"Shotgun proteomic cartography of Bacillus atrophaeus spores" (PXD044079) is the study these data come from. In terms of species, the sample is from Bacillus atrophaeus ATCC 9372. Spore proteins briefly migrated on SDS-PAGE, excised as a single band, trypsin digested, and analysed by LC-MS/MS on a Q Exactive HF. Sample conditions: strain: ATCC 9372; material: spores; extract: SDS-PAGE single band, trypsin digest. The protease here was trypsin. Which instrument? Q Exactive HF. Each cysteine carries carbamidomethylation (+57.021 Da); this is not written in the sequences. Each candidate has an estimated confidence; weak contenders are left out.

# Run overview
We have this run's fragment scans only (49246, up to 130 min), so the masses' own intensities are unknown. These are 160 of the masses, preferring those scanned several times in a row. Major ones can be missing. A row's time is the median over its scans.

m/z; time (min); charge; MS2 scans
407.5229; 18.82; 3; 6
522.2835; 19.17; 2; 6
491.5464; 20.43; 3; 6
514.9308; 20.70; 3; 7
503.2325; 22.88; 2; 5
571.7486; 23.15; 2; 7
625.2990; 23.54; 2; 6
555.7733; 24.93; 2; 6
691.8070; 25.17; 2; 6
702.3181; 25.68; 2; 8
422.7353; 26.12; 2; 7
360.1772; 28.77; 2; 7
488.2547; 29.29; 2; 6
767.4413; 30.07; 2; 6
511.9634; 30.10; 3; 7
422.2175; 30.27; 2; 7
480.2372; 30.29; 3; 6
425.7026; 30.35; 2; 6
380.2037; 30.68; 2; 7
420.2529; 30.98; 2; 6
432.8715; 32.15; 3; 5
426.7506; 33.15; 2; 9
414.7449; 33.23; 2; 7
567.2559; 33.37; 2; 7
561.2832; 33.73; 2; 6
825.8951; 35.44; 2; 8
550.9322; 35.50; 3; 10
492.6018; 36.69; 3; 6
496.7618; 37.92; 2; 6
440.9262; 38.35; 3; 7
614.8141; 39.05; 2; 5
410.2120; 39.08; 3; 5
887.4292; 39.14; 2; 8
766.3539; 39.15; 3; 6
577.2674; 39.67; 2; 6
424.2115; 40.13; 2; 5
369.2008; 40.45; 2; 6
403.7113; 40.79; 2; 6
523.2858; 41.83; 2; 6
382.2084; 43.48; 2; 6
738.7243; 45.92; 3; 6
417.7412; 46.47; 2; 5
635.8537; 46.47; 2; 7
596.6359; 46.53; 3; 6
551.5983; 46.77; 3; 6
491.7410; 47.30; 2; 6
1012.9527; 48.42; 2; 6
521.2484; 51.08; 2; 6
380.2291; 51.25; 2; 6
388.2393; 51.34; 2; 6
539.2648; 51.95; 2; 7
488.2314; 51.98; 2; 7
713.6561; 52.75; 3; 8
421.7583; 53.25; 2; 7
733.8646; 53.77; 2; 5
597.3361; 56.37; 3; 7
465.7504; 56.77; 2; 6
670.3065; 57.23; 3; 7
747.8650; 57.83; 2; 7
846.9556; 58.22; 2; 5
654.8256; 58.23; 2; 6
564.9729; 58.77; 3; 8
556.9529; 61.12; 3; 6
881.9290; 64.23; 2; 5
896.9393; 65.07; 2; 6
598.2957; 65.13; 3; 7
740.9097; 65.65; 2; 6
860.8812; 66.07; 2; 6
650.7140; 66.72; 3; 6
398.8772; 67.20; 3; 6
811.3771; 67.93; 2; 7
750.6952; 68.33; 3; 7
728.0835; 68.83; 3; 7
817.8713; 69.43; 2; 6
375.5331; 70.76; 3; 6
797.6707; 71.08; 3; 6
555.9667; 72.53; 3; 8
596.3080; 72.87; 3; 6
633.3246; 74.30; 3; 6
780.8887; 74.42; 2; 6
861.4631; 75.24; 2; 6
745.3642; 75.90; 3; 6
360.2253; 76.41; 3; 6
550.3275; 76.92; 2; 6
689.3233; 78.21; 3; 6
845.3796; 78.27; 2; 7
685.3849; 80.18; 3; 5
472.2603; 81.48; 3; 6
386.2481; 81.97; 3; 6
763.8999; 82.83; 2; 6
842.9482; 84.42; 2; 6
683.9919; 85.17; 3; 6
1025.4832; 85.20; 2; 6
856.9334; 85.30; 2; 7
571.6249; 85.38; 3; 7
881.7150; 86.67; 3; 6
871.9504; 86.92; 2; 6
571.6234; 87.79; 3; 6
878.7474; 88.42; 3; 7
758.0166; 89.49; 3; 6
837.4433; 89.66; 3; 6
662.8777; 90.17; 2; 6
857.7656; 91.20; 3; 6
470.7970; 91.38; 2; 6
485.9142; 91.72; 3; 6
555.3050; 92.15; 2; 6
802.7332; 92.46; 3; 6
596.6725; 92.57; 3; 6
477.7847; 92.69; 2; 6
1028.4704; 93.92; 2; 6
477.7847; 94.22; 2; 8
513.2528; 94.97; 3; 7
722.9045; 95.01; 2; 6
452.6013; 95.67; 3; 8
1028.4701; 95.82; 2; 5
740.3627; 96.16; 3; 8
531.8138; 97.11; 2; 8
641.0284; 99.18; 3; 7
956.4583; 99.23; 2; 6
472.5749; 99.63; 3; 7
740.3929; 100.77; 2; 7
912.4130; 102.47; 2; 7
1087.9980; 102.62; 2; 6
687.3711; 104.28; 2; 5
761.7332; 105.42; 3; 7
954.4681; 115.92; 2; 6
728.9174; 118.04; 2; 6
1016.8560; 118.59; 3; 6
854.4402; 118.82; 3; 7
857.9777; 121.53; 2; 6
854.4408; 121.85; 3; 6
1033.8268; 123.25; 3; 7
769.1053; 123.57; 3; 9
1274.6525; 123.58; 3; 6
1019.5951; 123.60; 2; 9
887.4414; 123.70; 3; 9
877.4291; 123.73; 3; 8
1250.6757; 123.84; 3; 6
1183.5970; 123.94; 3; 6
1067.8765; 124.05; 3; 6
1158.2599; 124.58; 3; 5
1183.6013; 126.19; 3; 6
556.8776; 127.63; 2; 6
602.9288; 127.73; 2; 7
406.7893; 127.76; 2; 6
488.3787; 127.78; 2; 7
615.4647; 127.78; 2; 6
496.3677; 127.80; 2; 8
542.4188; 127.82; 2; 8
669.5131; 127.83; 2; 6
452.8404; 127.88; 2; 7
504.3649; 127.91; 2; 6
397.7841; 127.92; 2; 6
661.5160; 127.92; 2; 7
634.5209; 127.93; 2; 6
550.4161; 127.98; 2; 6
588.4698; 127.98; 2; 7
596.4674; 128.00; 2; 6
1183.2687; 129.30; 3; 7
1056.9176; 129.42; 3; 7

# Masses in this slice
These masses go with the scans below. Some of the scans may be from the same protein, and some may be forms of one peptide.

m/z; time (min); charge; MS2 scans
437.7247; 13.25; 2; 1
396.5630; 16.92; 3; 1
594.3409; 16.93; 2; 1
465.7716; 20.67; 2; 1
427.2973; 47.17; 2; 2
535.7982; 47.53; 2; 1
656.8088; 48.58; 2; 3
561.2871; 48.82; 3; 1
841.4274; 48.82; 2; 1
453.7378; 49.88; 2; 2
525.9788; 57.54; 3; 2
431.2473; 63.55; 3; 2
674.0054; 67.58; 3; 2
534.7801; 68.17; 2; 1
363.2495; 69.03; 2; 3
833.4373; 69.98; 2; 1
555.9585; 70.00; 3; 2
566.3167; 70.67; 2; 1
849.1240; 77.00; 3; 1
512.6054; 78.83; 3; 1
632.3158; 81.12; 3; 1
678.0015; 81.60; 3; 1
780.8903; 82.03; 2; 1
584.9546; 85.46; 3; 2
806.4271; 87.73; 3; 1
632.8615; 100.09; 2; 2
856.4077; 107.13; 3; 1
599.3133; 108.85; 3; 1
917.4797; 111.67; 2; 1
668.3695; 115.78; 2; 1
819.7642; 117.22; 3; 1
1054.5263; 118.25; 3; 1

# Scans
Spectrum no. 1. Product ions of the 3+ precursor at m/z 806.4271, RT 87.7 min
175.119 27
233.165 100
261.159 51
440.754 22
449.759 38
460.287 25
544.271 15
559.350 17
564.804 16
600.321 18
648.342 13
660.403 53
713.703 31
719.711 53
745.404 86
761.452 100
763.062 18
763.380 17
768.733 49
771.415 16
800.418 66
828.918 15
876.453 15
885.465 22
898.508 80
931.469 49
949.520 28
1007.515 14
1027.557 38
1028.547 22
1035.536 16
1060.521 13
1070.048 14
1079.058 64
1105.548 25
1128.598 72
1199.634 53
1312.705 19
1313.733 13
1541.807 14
Sequence: IFSGDKDLTQLATEHTTVAITR (almost certain, 99%)
Ion assignments:
  175.119 y1
  233.165 a2
  261.159 b2
  440.754 y8-H2O++
  449.759 y8++
  460.287 y4
  544.271 b10-H2O++
  559.350 y5
  564.804 y10++
  600.321 y11++
  648.342 b6
  660.403 y6
  719.711 y20+++
  761.452 y7
  768.733 y21+++
  771.415 y14++
  800.418 parent-H2O+++
  828.918 b15++
  876.453 b8
  885.465 y16++
  898.508 y8
  949.520 y17++
  1027.557 y9
  1035.536 y19++
  1070.048 y20-H2O++
  1079.058 y20++
  1105.548 b10
  1128.598 y10
  1199.634 y11
  1312.705 y12
  1541.807 y14

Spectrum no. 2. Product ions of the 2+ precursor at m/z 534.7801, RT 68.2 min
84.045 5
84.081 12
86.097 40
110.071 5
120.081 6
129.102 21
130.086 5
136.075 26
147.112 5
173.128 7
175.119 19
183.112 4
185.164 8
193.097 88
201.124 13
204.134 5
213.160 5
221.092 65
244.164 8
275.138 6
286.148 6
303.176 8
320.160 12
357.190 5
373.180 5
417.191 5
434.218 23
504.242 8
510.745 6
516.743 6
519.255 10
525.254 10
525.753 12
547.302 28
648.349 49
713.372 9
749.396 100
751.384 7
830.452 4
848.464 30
Sequence: GYVTTLMQR (almost certain, 99%)
Ion assignments:
  84.045 Q-NH3 immonium
  86.097 L/I immonium
  136.075 Y immonium
  173.128 internal VT-CO
  175.119 y1
  183.112 internal VT-H2O
  193.097 a2
  201.124 internal VT
  221.092 b2
  286.148 y2-NH3
  303.176 y2
  320.160 b3
  417.191 y3-NH3
  434.218 y3
  504.242 b5-H2O
  547.302 y4
  648.349 y5
  749.396 y6
  830.452 y7-H2O
  848.464 y7

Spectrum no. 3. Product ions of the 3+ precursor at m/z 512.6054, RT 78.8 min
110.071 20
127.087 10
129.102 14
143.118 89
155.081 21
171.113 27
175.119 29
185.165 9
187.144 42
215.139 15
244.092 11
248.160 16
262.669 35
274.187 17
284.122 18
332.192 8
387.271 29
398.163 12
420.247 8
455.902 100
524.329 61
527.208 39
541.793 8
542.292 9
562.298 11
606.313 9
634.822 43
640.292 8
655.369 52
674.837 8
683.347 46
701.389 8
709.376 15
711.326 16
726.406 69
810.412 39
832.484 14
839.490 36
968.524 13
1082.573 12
Sequence: AVPGENELAMHLVR (almost certain, 99%)
Ion assignments:
  110.071 H immonium
  127.087 internal PG-CO
  143.118 a2
  155.081 internal PG
  171.113 b2
  175.119 y1
  244.092 internal EN
  262.669 y4++
  274.187 y2
  284.122 internal PGE
  387.271 y3
  398.163 internal PGEN
  420.247 y7++
  455.902 y12+++
  524.329 y4
  527.208 internal PGENE
  541.793 y9++
  542.292 y9++ isotope
  606.313 y10++
  634.822 y11++
  640.292 internal PGENEL
  655.369 y5
  674.837 y12-NH3++
  683.347 y12++
  709.376 y6-NH3
  726.406 y6
  839.490 y7
  968.524 y8
  1082.573 y9

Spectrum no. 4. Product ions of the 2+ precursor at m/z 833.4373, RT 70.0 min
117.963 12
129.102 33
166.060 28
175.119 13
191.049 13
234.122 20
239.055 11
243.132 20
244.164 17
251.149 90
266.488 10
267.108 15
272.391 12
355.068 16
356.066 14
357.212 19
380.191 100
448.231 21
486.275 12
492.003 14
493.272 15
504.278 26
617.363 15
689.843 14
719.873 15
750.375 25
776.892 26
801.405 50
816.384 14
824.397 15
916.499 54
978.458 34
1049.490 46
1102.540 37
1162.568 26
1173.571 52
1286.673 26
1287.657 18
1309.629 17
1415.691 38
Sequence: IHEIAGEPFNINSPK (almost certain, 99%)
Ion assignments:
  129.102 y1-H2O
  243.132 internal EI
  244.164 y2
  251.149 b2
  267.108 internal HE
  380.191 b3
  493.272 b4
  750.375 b7
  776.892 y14++
  801.405 y7-H2O
  916.499 y8
  1102.540 y10
  1173.571 y11
  1286.673 y12
  1415.691 y13

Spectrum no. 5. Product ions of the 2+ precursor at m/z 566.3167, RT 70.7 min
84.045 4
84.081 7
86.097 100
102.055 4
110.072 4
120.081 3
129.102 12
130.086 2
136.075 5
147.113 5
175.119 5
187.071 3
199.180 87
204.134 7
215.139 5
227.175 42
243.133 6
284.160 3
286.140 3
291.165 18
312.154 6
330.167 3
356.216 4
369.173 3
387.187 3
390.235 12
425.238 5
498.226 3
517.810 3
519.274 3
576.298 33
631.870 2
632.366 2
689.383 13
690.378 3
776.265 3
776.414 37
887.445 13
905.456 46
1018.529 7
Sequence: LLESIGEVSGK (almost certain, 99%)
Ion assignments:
  84.045 E-H2O immonium
  84.081 K-NH3 immonium
  86.097 L/I immonium
  102.055 E immonium
  129.102 y1-H2O
  130.086 y1-NH3
  147.113 y1
  187.071 internal GE
  199.180 a2
  204.134 y2
  215.139 internal LE-CO
  227.175 b2
  243.133 internal LE
  286.140 internal GEV
  291.165 y3
  312.154 internal LES-H2O
  330.167 internal LES
  356.216 b3
  387.187 internal ESIG
  390.235 y4
  425.238 b4-H2O
  519.274 y5
  576.298 y6
  689.383 y7
  776.414 y8
  887.445 y9-H2O
  905.456 y9
  1018.529 y10

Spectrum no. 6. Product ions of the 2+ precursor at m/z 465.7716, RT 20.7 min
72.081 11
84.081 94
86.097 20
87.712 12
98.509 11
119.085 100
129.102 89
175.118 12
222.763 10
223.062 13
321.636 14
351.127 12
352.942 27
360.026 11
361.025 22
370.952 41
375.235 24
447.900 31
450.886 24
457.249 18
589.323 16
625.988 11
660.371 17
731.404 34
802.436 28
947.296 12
Sequence: KAAAVDSLR (almost certain, 99%)
Ion assignments:
  72.081 V immonium
  84.081 K-NH3 immonium
  86.097 L/I immonium
  175.118 y1
  375.235 y3
  589.323 y5
  660.371 y6
  731.404 y7
  802.436 y8

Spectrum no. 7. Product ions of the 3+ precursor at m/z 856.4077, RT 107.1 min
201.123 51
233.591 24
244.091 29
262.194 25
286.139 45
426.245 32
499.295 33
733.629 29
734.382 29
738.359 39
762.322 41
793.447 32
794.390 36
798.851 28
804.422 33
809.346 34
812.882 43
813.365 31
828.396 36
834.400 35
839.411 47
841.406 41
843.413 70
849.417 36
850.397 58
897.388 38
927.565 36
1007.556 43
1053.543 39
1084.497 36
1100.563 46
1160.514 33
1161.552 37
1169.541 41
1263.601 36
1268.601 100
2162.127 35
Sequence: none found

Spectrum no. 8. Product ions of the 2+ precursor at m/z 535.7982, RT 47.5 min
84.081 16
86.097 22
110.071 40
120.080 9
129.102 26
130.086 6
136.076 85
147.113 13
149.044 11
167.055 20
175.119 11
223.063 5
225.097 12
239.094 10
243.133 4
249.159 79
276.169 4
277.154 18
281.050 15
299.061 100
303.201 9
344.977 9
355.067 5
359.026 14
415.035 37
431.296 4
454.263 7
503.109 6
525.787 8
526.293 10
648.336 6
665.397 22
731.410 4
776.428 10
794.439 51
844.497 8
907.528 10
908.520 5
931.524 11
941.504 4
Sequence: YLESFKGVK (almost certain, 99%)
Ion assignments:
  84.081 K-NH3 immonium
  86.097 L/I immonium
  120.080 F immonium
  129.102 y1-H2O
  130.086 y1-NH3
  136.076 Y immonium
  147.113 y1
  243.133 internal LE
  249.159 a2
  276.169 internal FK
  277.154 b2
  303.201 y3
  431.296 y4
  454.263 y8++
  665.397 y6
  776.428 y7-H2O
  794.439 y7
  907.528 y8

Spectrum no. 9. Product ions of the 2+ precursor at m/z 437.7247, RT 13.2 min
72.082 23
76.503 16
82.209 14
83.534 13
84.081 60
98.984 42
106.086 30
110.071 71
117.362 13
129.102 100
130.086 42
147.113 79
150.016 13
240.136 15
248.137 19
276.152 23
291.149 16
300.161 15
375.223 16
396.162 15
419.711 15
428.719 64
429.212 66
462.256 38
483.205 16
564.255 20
Sequence: QFHSVEK (almost certain, 99%)
Ion assignments:
  72.082 V immonium
  84.081 K-NH3 immonium
  110.071 H immonium
  129.102 y1-H2O
  130.086 y1-NH3
  147.113 y1
  248.137 a2
  276.152 y2
  291.149 b5-H2O++
  300.161 y5++
  375.223 y3
  396.162 b3-NH3
  428.719 parent-H2O++
  429.212 parent-NH3++
  462.256 y4
  483.205 b4-NH3

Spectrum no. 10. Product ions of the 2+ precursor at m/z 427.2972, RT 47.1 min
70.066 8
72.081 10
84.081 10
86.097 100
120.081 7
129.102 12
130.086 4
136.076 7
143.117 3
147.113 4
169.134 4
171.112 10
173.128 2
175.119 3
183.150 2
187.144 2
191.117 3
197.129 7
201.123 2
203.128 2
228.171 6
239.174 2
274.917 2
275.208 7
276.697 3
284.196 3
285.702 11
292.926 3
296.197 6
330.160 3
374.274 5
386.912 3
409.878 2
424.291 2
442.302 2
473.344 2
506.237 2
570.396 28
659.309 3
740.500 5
Sequence: LGLPVVKK (almost certain, 99%)
Ion assignments:
  70.066 P immonium
  72.081 V immonium
  84.081 K-NH3 immonium
  86.097 L/I immonium
  129.102 y1-H2O
  130.086 y1-NH3
  143.117 a2
  147.113 y1
  169.134 internal PV-CO
  171.112 b2
  197.129 internal PV
  228.171 internal VK
  275.208 y2
  284.196 b3
  285.702 y5++
  296.197 internal PVV
  374.274 y3
  424.291 internal PVVK
  473.344 y4
  570.396 y5
  740.500 y7

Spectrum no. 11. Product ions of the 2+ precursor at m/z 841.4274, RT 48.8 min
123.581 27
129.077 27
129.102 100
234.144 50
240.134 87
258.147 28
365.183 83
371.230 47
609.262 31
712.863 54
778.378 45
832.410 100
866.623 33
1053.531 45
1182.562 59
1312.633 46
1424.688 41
Sequence: EKLEEFKDQAVMSK (almost certain, 99%)
Ion assignments:
  129.102 y1-H2O
  234.144 y2
  240.134 b2-H2O
  258.147 b2
  365.183 y3
  371.230 b3
  712.863 y12++
  778.378 y7
  832.410 parent-H2O++
  1053.531 y9
  1182.562 y10
  1424.688 y12

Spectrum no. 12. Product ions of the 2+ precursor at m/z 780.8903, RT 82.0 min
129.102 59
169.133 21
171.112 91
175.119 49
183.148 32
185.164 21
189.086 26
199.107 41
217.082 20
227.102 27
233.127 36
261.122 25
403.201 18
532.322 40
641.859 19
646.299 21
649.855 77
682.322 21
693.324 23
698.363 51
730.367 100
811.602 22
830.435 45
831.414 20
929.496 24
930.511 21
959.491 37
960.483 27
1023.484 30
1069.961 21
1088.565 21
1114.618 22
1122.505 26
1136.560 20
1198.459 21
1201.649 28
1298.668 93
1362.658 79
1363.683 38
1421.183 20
Sequence: TPPELSEQM(ox)PFIR (almost certain, 99%)
Ion assignments:
  171.112 a2
  175.119 y1
  199.107 b2
  532.322 y4
  698.363 y12-CH4SO++
  730.367 y12++
  959.491 y8-CH4SO
  1023.484 y8
  1136.560 y9
  1298.668 y11-CH4SO
  1362.658 y11

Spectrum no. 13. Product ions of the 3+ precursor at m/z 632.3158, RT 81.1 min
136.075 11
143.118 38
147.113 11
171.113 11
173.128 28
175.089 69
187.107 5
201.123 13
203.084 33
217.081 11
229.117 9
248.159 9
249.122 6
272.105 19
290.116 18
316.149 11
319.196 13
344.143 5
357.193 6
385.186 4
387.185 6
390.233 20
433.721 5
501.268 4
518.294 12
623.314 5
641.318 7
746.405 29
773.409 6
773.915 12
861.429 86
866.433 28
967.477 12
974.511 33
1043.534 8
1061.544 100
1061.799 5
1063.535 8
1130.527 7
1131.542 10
Sequence: GITDVEFYTPQHVEEK picked at isotope +3 (highly likely, 85%); another sequence or form (less likely, 15%)
Ion assignments:
  136.075 Y immonium
  143.118 a2
  147.113 y1
  171.113 b2
  385.186 y6++
  387.185 b4
  433.721 y7++
  623.314 y5-H2O
  641.318 y5
  866.433 y7
  967.477 y8
  1130.527 y9

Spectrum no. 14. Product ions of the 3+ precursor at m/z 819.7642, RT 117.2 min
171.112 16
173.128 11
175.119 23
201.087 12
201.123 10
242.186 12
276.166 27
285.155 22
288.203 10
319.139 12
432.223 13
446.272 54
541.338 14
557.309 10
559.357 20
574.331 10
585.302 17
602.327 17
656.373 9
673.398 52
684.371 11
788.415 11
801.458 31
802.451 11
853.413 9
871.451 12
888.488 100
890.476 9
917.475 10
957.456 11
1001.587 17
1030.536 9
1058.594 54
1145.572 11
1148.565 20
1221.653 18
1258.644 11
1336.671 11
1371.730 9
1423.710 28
Sequence: AVNFGIVYGISDYGLSQNLGITR (almost certain, 99%)
Ion assignments:
  171.112 b2
  173.128 internal IS-CO
  175.119 y1
  201.123 internal IS
  276.166 y2
  285.155 b3
  319.139 internal NFG
  432.223 b4
  446.272 y4
  559.357 y5
  574.331 a6
  585.302 b6-NH3
  602.327 b6
  656.373 y6-NH3
  673.398 y6
  684.371 b7-NH3
  788.415 y15-H2O++
  801.458 y7
  888.488 y8
  1058.594 y10
  1221.653 y11
  1336.671 y12
  1423.710 y13

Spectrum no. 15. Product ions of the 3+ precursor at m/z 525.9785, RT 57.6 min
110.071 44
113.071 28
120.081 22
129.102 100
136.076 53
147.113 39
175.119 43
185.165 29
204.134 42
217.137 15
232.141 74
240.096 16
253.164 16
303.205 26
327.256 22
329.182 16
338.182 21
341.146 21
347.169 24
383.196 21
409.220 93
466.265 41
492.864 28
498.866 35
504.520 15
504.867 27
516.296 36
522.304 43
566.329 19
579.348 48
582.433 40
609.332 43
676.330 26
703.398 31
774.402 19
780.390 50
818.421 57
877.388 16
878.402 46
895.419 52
Sequence: KKLVLVDGNSLAYR (almost certain, 99%)
Ion assignments:
  129.102 b2++
  136.076 Y immonium
  175.119 y1
  338.182 y2
  409.220 y3
  522.304 y4
  582.433 b5
  609.332 y5
  878.402 y8-NH3
  895.419 y8

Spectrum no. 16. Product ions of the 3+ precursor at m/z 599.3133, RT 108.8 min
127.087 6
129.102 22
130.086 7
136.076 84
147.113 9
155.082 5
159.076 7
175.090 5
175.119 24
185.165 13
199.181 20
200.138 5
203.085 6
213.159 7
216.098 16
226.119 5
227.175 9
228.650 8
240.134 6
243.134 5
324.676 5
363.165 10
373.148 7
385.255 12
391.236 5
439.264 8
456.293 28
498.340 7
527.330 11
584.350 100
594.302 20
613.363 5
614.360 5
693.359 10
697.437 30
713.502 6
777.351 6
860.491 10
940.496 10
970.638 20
Sequence: GIHTNAVYGFTMILMK (highly likely, 90%)
Ion assignments:
  129.102 y1-H2O
  130.086 y1-NH3
  136.076 Y immonium
  147.113 y1
  391.236 y3
  594.302 b6
  693.359 b7
  940.496 y8

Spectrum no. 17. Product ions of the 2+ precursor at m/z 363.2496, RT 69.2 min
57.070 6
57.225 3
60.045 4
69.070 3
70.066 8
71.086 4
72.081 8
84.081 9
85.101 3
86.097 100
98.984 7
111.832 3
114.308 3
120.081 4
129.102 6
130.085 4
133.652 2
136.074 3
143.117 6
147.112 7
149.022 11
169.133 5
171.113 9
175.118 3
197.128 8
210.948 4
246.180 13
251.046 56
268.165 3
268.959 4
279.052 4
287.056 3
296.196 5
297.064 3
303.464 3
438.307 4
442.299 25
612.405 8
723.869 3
Compared with scan 10, this peptide measures about 128.10 Da lighter. The peaks in common include scan 10's b2 and y1. Shifted by that mass: that scan's y3 to 246.180 (y2 here), y5 to 442.299 (y4 here), y7 to 612.405 (y6 here).
Sequence: LGLPVVK (almost certain, 98%)
Ion assignments:
  70.066 P immonium
  72.081 V immonium
  84.081 K-NH3 immonium
  86.097 L/I immonium
  129.102 y1-H2O
  130.085 y1-NH3
  143.117 a2
  147.112 y1
  169.133 internal PV-CO
  171.113 b2
  197.128 internal PV
  246.180 y2
  268.165 internal GLP
  296.196 internal PVV
  442.299 y4
  612.405 y6

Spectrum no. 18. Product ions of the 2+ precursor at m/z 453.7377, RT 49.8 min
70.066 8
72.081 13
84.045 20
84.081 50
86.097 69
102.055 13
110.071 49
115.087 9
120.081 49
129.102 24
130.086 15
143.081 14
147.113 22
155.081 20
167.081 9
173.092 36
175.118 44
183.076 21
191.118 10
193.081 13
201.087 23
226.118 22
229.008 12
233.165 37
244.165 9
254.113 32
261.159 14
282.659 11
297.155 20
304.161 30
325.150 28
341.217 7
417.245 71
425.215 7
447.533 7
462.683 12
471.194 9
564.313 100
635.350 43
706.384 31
Sequence: EAAAFIER (almost certain, 99%)
Ion assignments:
  84.045 E-H2O immonium
  86.097 L/I immonium
  102.055 a1
  115.087 internal AA-CO
  120.081 F immonium
  143.081 internal AA
  173.092 a2
  175.118 y1
  183.076 b2-H2O
  201.087 b2
  233.165 internal FI-CO
  254.113 b3-H2O
  261.159 internal FI
  282.659 y4++
  304.161 y2
  325.150 b4-H2O
  417.245 y3
  564.313 y4
  635.350 y5
  706.384 y6

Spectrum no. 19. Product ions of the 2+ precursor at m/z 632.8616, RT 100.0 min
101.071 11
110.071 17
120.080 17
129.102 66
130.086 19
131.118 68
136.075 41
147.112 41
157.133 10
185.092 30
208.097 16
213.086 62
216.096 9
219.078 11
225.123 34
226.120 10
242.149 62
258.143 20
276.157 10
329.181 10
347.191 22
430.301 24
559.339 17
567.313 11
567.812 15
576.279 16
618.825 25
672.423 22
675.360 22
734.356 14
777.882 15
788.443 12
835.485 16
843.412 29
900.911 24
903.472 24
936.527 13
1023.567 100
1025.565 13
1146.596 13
Sequence: LQSTYIEGLLK (almost certain, 99%)
Ion assignments:
  101.071 Q immonium
  129.102 y1-H2O
  130.086 y1-NH3
  136.075 Y immonium
  147.112 y1
  216.096 internal QS
  225.123 b2-NH3
  242.149 b2
  329.181 b3
  430.301 y4
  559.339 y5
  567.313 y10-H2O++
  567.812 y10-NH3++
  672.423 y6
  835.485 y7
  936.527 y8
  1023.567 y9

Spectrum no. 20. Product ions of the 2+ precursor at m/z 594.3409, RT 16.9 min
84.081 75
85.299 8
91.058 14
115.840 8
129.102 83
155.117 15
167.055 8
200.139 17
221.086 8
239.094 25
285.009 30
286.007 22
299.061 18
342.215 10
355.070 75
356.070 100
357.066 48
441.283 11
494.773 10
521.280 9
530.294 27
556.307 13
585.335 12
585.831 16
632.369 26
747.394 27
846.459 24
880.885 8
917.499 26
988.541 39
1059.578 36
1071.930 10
Compared with scan 6, the neutral mass is about 257.14 Da heavier. Moved by the same mass: scan 6's y3 to 632.369 (y5 here), y5 to 846.459 (y7 here), y6 to 917.499 (y8 here), y7 to 988.541 (y9 here), y8 to 1059.578 (y10 here).
Sequence: KAAAVDSLREK (almost certain, 99%)
Ion assignments:
  84.081 K-NH3 immonium
  129.102 y1-H2O
  200.139 b2
  342.215 b4
  441.283 b5
  494.773 y9++
  521.280 b10++
  530.294 y10++
  556.307 b6
  585.335 parent-H2O++
  585.831 parent-NH3++
  632.369 y5
  747.394 y6
  846.459 y7
  917.499 y8
  988.541 y9
  1059.578 y10

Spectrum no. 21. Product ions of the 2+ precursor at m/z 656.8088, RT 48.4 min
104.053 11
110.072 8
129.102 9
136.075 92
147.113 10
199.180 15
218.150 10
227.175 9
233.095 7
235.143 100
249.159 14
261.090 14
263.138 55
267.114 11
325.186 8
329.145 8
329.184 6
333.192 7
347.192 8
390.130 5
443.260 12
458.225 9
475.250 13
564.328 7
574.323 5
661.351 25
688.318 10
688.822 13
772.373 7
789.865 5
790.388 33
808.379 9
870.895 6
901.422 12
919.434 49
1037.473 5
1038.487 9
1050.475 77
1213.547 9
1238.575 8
Sequence: VYMEESVQEAK (almost certain, 99%)
Ion assignments:
  104.053 M immonium
  129.102 y1-H2O
  136.075 Y immonium
  147.113 y1
  218.150 y2
  233.095 internal ME-CO
  235.143 a2
  261.090 internal ME
  263.138 b2
  329.145 internal QEA
  329.184 y3-H2O
  347.192 y3
  390.130 internal MEE
  458.225 y4-NH3
  475.250 y4
  574.323 y5
  661.351 y6
  790.388 y7
  901.422 y8-H2O
  919.434 y8
  1050.475 y9
  1213.547 y10

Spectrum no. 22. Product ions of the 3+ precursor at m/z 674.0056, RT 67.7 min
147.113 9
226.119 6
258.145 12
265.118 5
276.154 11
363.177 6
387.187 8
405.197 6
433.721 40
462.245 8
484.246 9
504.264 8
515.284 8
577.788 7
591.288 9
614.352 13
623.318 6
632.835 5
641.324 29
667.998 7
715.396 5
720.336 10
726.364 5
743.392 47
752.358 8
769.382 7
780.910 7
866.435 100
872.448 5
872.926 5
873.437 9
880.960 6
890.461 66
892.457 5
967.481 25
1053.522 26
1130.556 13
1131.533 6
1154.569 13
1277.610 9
Sequence: KGITDVEFYTPQHVEEK (almost certain, 99%)
Ion assignments:
  147.113 y1
  226.119 internal PQ
  258.145 b5++
  265.118 internal YT
  276.154 y2
  363.177 internal PQH
  387.187 y3-H2O
  405.197 y3
  433.721 y7++
  462.245 internal PQHV
  484.246 y8++
  504.264 y4
  515.284 b5
  577.788 b10++
  591.288 internal PQHVE
  614.352 b6
  623.318 y5-H2O
  641.324 y5
  667.998 parent-H2O+++
  715.396 a7
  726.364 b7-NH3
  743.392 b7
  752.358 y6-NH3
  769.382 y6
  866.435 y7
  872.448 b8-H2O
  872.926 b15++
  873.437 b8-NH3
  890.461 b8
  967.481 y8
  1053.522 b9
  1130.556 y9
  1154.569 b10
  1277.610 y10

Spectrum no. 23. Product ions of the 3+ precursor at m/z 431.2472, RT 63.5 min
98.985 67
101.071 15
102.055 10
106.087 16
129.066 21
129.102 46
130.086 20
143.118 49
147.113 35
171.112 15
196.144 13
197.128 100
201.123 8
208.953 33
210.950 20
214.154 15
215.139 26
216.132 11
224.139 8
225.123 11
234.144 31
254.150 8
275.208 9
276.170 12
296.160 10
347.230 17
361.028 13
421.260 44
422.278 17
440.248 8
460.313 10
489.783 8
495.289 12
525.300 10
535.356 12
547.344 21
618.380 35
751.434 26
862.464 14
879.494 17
Sequence: EIAVQSEIFKK (almost certain, 99%)
Ion assignments:
  101.071 Q immonium
  102.055 a1
  129.102 y1-H2O
  130.086 y1-NH3
  147.113 y1
  215.139 a2
  225.123 b2-H2O
  275.208 y2
  296.160 b3-H2O
  422.278 y3
  440.248 y7++
  489.783 y8++
  525.300 y9++
  535.356 y4
  751.434 y6
  862.464 y7-NH3
  879.494 y7

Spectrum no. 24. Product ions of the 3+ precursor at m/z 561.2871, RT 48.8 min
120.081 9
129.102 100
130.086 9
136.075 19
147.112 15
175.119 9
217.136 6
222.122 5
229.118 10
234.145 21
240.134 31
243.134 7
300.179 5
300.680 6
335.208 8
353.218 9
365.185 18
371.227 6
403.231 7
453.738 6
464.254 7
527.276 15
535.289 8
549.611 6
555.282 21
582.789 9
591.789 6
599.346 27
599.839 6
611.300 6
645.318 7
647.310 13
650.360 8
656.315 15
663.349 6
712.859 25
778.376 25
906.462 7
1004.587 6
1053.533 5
Same neutral mass as scan 11, at another charge and at about the same time. Shared peaks include that scan's b3, y2, y3, y7, y9 and y12++.
Sequence: EKLEEFKDQAVMSK (almost certain, 99%)
Ion assignments:
  120.081 F immonium
  129.102 y1-H2O
  130.086 y1-NH3
  147.112 y1
  234.145 y2
  240.134 b2-H2O
  243.134 internal LE
  353.218 b3-H2O
  365.185 y3
  371.227 b3
  453.738 y8++
  464.254 y4
  527.276 y9++
  535.289 y5
  555.282 parent-H2O+++
  582.789 y10-H2O++
  591.789 y10++
  611.300 b5-H2O
  647.310 y11-H2O++
  656.315 y11++
  663.349 y6
  712.859 y12++
  778.376 y7
  906.462 y8
  1053.533 y9

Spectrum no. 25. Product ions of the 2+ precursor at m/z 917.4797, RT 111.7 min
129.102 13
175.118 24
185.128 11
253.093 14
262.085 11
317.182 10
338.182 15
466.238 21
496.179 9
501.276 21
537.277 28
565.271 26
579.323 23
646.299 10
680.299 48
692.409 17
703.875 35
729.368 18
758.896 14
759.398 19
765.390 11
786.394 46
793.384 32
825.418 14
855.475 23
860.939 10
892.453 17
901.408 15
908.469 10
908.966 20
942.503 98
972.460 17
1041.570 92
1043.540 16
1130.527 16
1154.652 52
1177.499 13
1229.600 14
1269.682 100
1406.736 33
Sequence: LADQHDIVSYILQYR (almost certain, 99%)
Ion assignments:
  175.118 y1
  185.128 b2
  253.093 internal HD
  338.182 y2
  466.238 y3
  496.179 internal DQHD
  537.277 a5
  565.271 b5
  579.323 y4
  680.299 b6
  692.409 y5
  703.875 y11++
  758.896 y12-H2O++
  759.398 y12-NH3++
  765.390 a7
  793.384 b7
  825.418 y13++
  855.475 y6
  860.939 y14++
  892.453 b8
  908.469 parent-H2O++
  908.966 parent-NH3++
  942.503 y7
  1041.570 y8
  1154.652 y9
  1269.682 y10
  1406.736 y11

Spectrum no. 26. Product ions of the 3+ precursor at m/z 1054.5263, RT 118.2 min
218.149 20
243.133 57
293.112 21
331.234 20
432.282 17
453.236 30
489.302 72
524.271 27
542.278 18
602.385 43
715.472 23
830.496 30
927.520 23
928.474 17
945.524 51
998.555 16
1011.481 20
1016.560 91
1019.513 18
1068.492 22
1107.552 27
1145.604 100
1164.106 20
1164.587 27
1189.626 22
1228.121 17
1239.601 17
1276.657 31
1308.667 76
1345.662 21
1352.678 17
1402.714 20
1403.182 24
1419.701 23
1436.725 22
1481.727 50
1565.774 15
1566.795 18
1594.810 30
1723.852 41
Sequence: ELLDAYQISRYELEQYEADDIIGTLAK picked at isotope +2 (highly likely, 95%)
Ion assignments:
  218.149 y2
  243.133 b2
  293.112 internal YE
  331.234 y3
  432.282 y4
  453.236 b4-H2O
  489.302 y5
  524.271 b5-H2O
  542.278 b5
  602.385 y6
  715.472 y7
  830.496 y8
  927.520 y9-H2O
  928.474 b8-H2O
  945.524 y9
  998.555 y10-H2O
  1016.560 y10
  1107.552 y19++
  1145.604 y11
  1189.626 b10
  1228.121 y21++
  1308.667 y12
  1352.678 b11
  1419.701 y13-NH3
  1436.725 y13
  1481.727 b12
  1565.774 y14
  1594.810 b13
  1723.852 b14

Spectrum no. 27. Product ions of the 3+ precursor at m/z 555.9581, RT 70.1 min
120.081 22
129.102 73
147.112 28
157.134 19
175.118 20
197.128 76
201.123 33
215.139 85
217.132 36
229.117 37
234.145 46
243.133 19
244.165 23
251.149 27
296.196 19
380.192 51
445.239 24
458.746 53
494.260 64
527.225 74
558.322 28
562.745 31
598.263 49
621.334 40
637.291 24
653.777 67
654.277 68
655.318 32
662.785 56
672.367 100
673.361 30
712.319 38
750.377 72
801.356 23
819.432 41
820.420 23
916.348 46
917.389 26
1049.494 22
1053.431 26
Same neutral mass as scan 4, in a different charge state and at about the same time. The peaks in common include that scan's b2, b3, b7 and y2.
Sequence: IHEIAGEPFNINSPK (almost certain, 99%)
Ion assignments:
  120.081 F immonium
  129.102 y1-H2O
  147.112 y1
  244.165 y2
  251.149 b2
  380.192 b3
  445.239 y4
  458.746 y8++
  558.322 y5
  621.334 b6
  672.367 y6
  750.377 b7
  819.432 y7

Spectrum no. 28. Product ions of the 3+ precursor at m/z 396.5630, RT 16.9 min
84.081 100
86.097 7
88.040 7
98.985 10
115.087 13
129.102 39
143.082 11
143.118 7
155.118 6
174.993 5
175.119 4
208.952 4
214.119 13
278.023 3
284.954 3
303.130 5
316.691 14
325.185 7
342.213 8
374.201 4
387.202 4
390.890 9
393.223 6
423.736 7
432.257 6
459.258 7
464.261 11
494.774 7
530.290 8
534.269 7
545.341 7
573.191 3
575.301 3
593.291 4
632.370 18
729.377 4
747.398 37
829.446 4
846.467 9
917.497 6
Same neutral mass as scan 20, at another charge and at about the same time. Recurring here: that scan's b4, y5, y6, y7, y8, y9++ and y10++.
Sequence: KAAAVDSLREK (almost certain, 99%)
Ion assignments:
  84.081 K-NH3 immonium
  86.097 L/I immonium
  88.040 D immonium
  129.102 y1-H2O
  214.119 internal AAA
  316.691 y5++
  325.185 b4-NH3
  342.213 b4
  374.201 y6++
  390.890 parent-NH3+++
  423.736 y7++
  432.257 y3
  459.258 y8++
  494.774 y9++
  530.290 y10++
  545.341 y4
  632.370 y5
  729.377 y6-H2O
  747.398 y6
  829.446 y7-NH3
  846.467 y7
  917.497 y8

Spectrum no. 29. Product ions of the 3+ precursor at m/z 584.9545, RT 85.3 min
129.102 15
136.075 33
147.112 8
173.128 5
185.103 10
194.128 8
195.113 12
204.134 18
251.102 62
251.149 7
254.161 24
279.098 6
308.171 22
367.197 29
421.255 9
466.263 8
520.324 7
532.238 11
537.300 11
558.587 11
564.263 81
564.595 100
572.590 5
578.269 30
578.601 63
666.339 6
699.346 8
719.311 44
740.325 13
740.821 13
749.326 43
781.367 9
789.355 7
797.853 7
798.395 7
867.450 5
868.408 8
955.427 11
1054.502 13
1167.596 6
Sequence: DYGLHIVSSDEAVYGK (almost certain, 99%)
Ion assignments:
  129.102 y1-H2O
  136.075 Y immonium
  147.112 y1
  204.134 y2
  251.102 a2
  279.098 b2
  308.171 internal GLH
  367.197 y3
  421.255 internal GLHI
  466.263 y4
  537.300 y5
  666.339 y6
  699.346 b6
  781.367 y7
  867.450 b8-H2O
  868.408 y8
  955.427 y9
  1054.502 y10
  1167.596 y11

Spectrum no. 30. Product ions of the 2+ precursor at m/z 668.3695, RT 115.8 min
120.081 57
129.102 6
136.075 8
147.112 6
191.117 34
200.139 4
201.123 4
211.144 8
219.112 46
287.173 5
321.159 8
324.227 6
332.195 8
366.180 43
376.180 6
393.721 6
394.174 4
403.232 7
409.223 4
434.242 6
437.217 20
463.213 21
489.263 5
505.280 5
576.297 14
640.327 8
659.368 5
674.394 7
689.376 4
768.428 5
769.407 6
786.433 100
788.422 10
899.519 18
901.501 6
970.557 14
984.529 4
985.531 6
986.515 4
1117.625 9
Sequence: AFFALPLLSNDK (almost certain, 99%)
Ion assignments:
  120.081 F immonium
  129.102 y1-H2O
  147.112 y1
  191.117 a2
  201.123 internal LS
  211.144 internal LP
  219.112 b2
  324.227 internal LPL
  332.195 internal FAL
  366.180 b3
  376.180 y3
  393.721 y7++
  409.223 a4
  437.217 b4
  463.213 y4
  576.297 y5
  640.327 internal PLLSND
  659.368 parent-H2O++
  689.376 y6
  768.428 y7-H2O
  769.407 y7-NH3
  786.433 y7
  899.519 y8
  970.557 y9
  1117.625 y10

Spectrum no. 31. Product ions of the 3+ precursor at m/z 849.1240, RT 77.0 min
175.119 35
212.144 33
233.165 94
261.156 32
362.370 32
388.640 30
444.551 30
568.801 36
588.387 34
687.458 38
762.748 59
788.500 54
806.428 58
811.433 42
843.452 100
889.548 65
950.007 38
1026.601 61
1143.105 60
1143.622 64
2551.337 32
Relative to scan 1, this peptide measures about 128.09 Da heavier. Shared peaks include scan 1's b2. Moved by the same mass, divided by the ion's charge: that scan's y4 to 588.387 (y5 here), y6 to 788.500 (y7 here), y7 to 889.548 (y8 here), y8 to 1026.601 (y9 here), y20++ to 1143.105 (y21++ here).
Sequence: IFSGDKDLTQLATEHTTVAITRK (highly likely, 90%)
Ion assignments:
  233.165 a2
  261.156 b2
  588.387 y5
  687.458 y6
  788.500 y7
  811.433 y22+++
  843.452 parent-NH3+++
  889.548 y8
  1026.601 y9
  1143.105 y21++

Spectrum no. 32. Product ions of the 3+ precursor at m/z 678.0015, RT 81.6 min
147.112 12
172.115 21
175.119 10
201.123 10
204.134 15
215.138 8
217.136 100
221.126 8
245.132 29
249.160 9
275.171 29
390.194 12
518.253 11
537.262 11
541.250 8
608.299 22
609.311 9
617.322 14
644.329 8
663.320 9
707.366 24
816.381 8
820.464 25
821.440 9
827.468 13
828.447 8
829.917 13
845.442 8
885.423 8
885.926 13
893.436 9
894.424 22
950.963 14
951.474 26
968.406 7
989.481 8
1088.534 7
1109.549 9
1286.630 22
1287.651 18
Sequence: MLEDEKPTHMLVAFDAGK (almost certain, 99%)
Ion assignments:
  147.112 y1
  204.134 y2
  217.136 a2
  245.132 b2
  275.171 y3
  390.194 y4
  537.262 y5
  541.250 b9++
  608.299 y6
  663.320 b11++
  707.366 y7
  820.464 y8
  829.917 y15++
  885.423 y16-H2O++
  885.926 y16-NH3++
  894.424 y16++
  950.963 y17++
  951.474 y9
  1088.534 y10
  1286.630 y12

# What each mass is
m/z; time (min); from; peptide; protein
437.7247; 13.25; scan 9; QFHSVEK; polA
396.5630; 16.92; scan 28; KAAAVDSLREK; polA
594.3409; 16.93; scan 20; KAAAVDSLREK; polA
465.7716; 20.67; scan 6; KAAAVDSLR; polA
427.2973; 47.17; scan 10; LGLPVVKK; polA
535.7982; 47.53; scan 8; YLESFKGVK; polA
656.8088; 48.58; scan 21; VYMEESVQEAK; polA
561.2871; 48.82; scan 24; EKLEEFKDQAVMSK; polA
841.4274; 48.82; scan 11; EKLEEFKDQAVMSK; polA
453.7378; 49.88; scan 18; EAAAFIER; polA
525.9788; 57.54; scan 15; KKLVLVDGNSLAYR; polA
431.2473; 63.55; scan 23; EIAVQSEIFKK; polA
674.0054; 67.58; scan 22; KGITDVEFYTPQHVEEK; polA
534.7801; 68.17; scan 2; GYVTTLMQR; polA
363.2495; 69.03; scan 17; LGLPVVK; polA
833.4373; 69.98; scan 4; IHEIAGEPFNINSPK; polA
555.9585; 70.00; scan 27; IHEIAGEPFNINSPK; polA
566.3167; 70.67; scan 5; LLESIGEVSGK; polA
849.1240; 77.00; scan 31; IFSGDKDLTQLATEHTTVAITRK; polA
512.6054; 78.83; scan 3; AVPGENELAMHLVR; polA
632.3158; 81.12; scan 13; GITDVEFYTPQHVEEK picked at isotope +3; polA
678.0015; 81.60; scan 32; MLEDEKPTHMLVAFDAGK; polA
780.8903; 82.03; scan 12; TPPELSEQM(ox)PFIR; polA
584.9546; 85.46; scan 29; DYGLHIVSSDEAVYGK; polA
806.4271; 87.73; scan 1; IFSGDKDLTQLATEHTTVAITR; polA
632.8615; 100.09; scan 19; LQSTYIEGLLK; polA
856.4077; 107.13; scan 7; not assigned; -
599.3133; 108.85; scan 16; GIHTNAVYGFTMILMK; polA
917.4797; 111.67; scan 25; LADQHDIVSYILQYR; polA
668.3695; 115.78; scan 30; AFFALPLLSNDK; polA
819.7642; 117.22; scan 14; AVNFGIVYGISDYGLSQNLGITR; polA
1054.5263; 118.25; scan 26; ELLDAYQISRYELEQYEADDIIGTLAK picked at isotope +2; polA

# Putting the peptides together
- Scans 1, 2, 3, 4, 5, 6, 8, 9, 10, 11, 12, 13, 14, 15, 16, 17, 18, 19, 20, 21, 22, 23, 24, 25, 26, 27, 28, 29, 30, 31 and 32: 28 peptides of DNA polymerase I (polA, A0ABN3ZCW4). These scans cover residues 5-64, 82-121, 132-170, 209-226, 230-243, 353-363, 420-435, 440-464, 522-536, 546-553, 568-582, 587-597, 711-733, 735-762 and 765-773 of its 880 residues.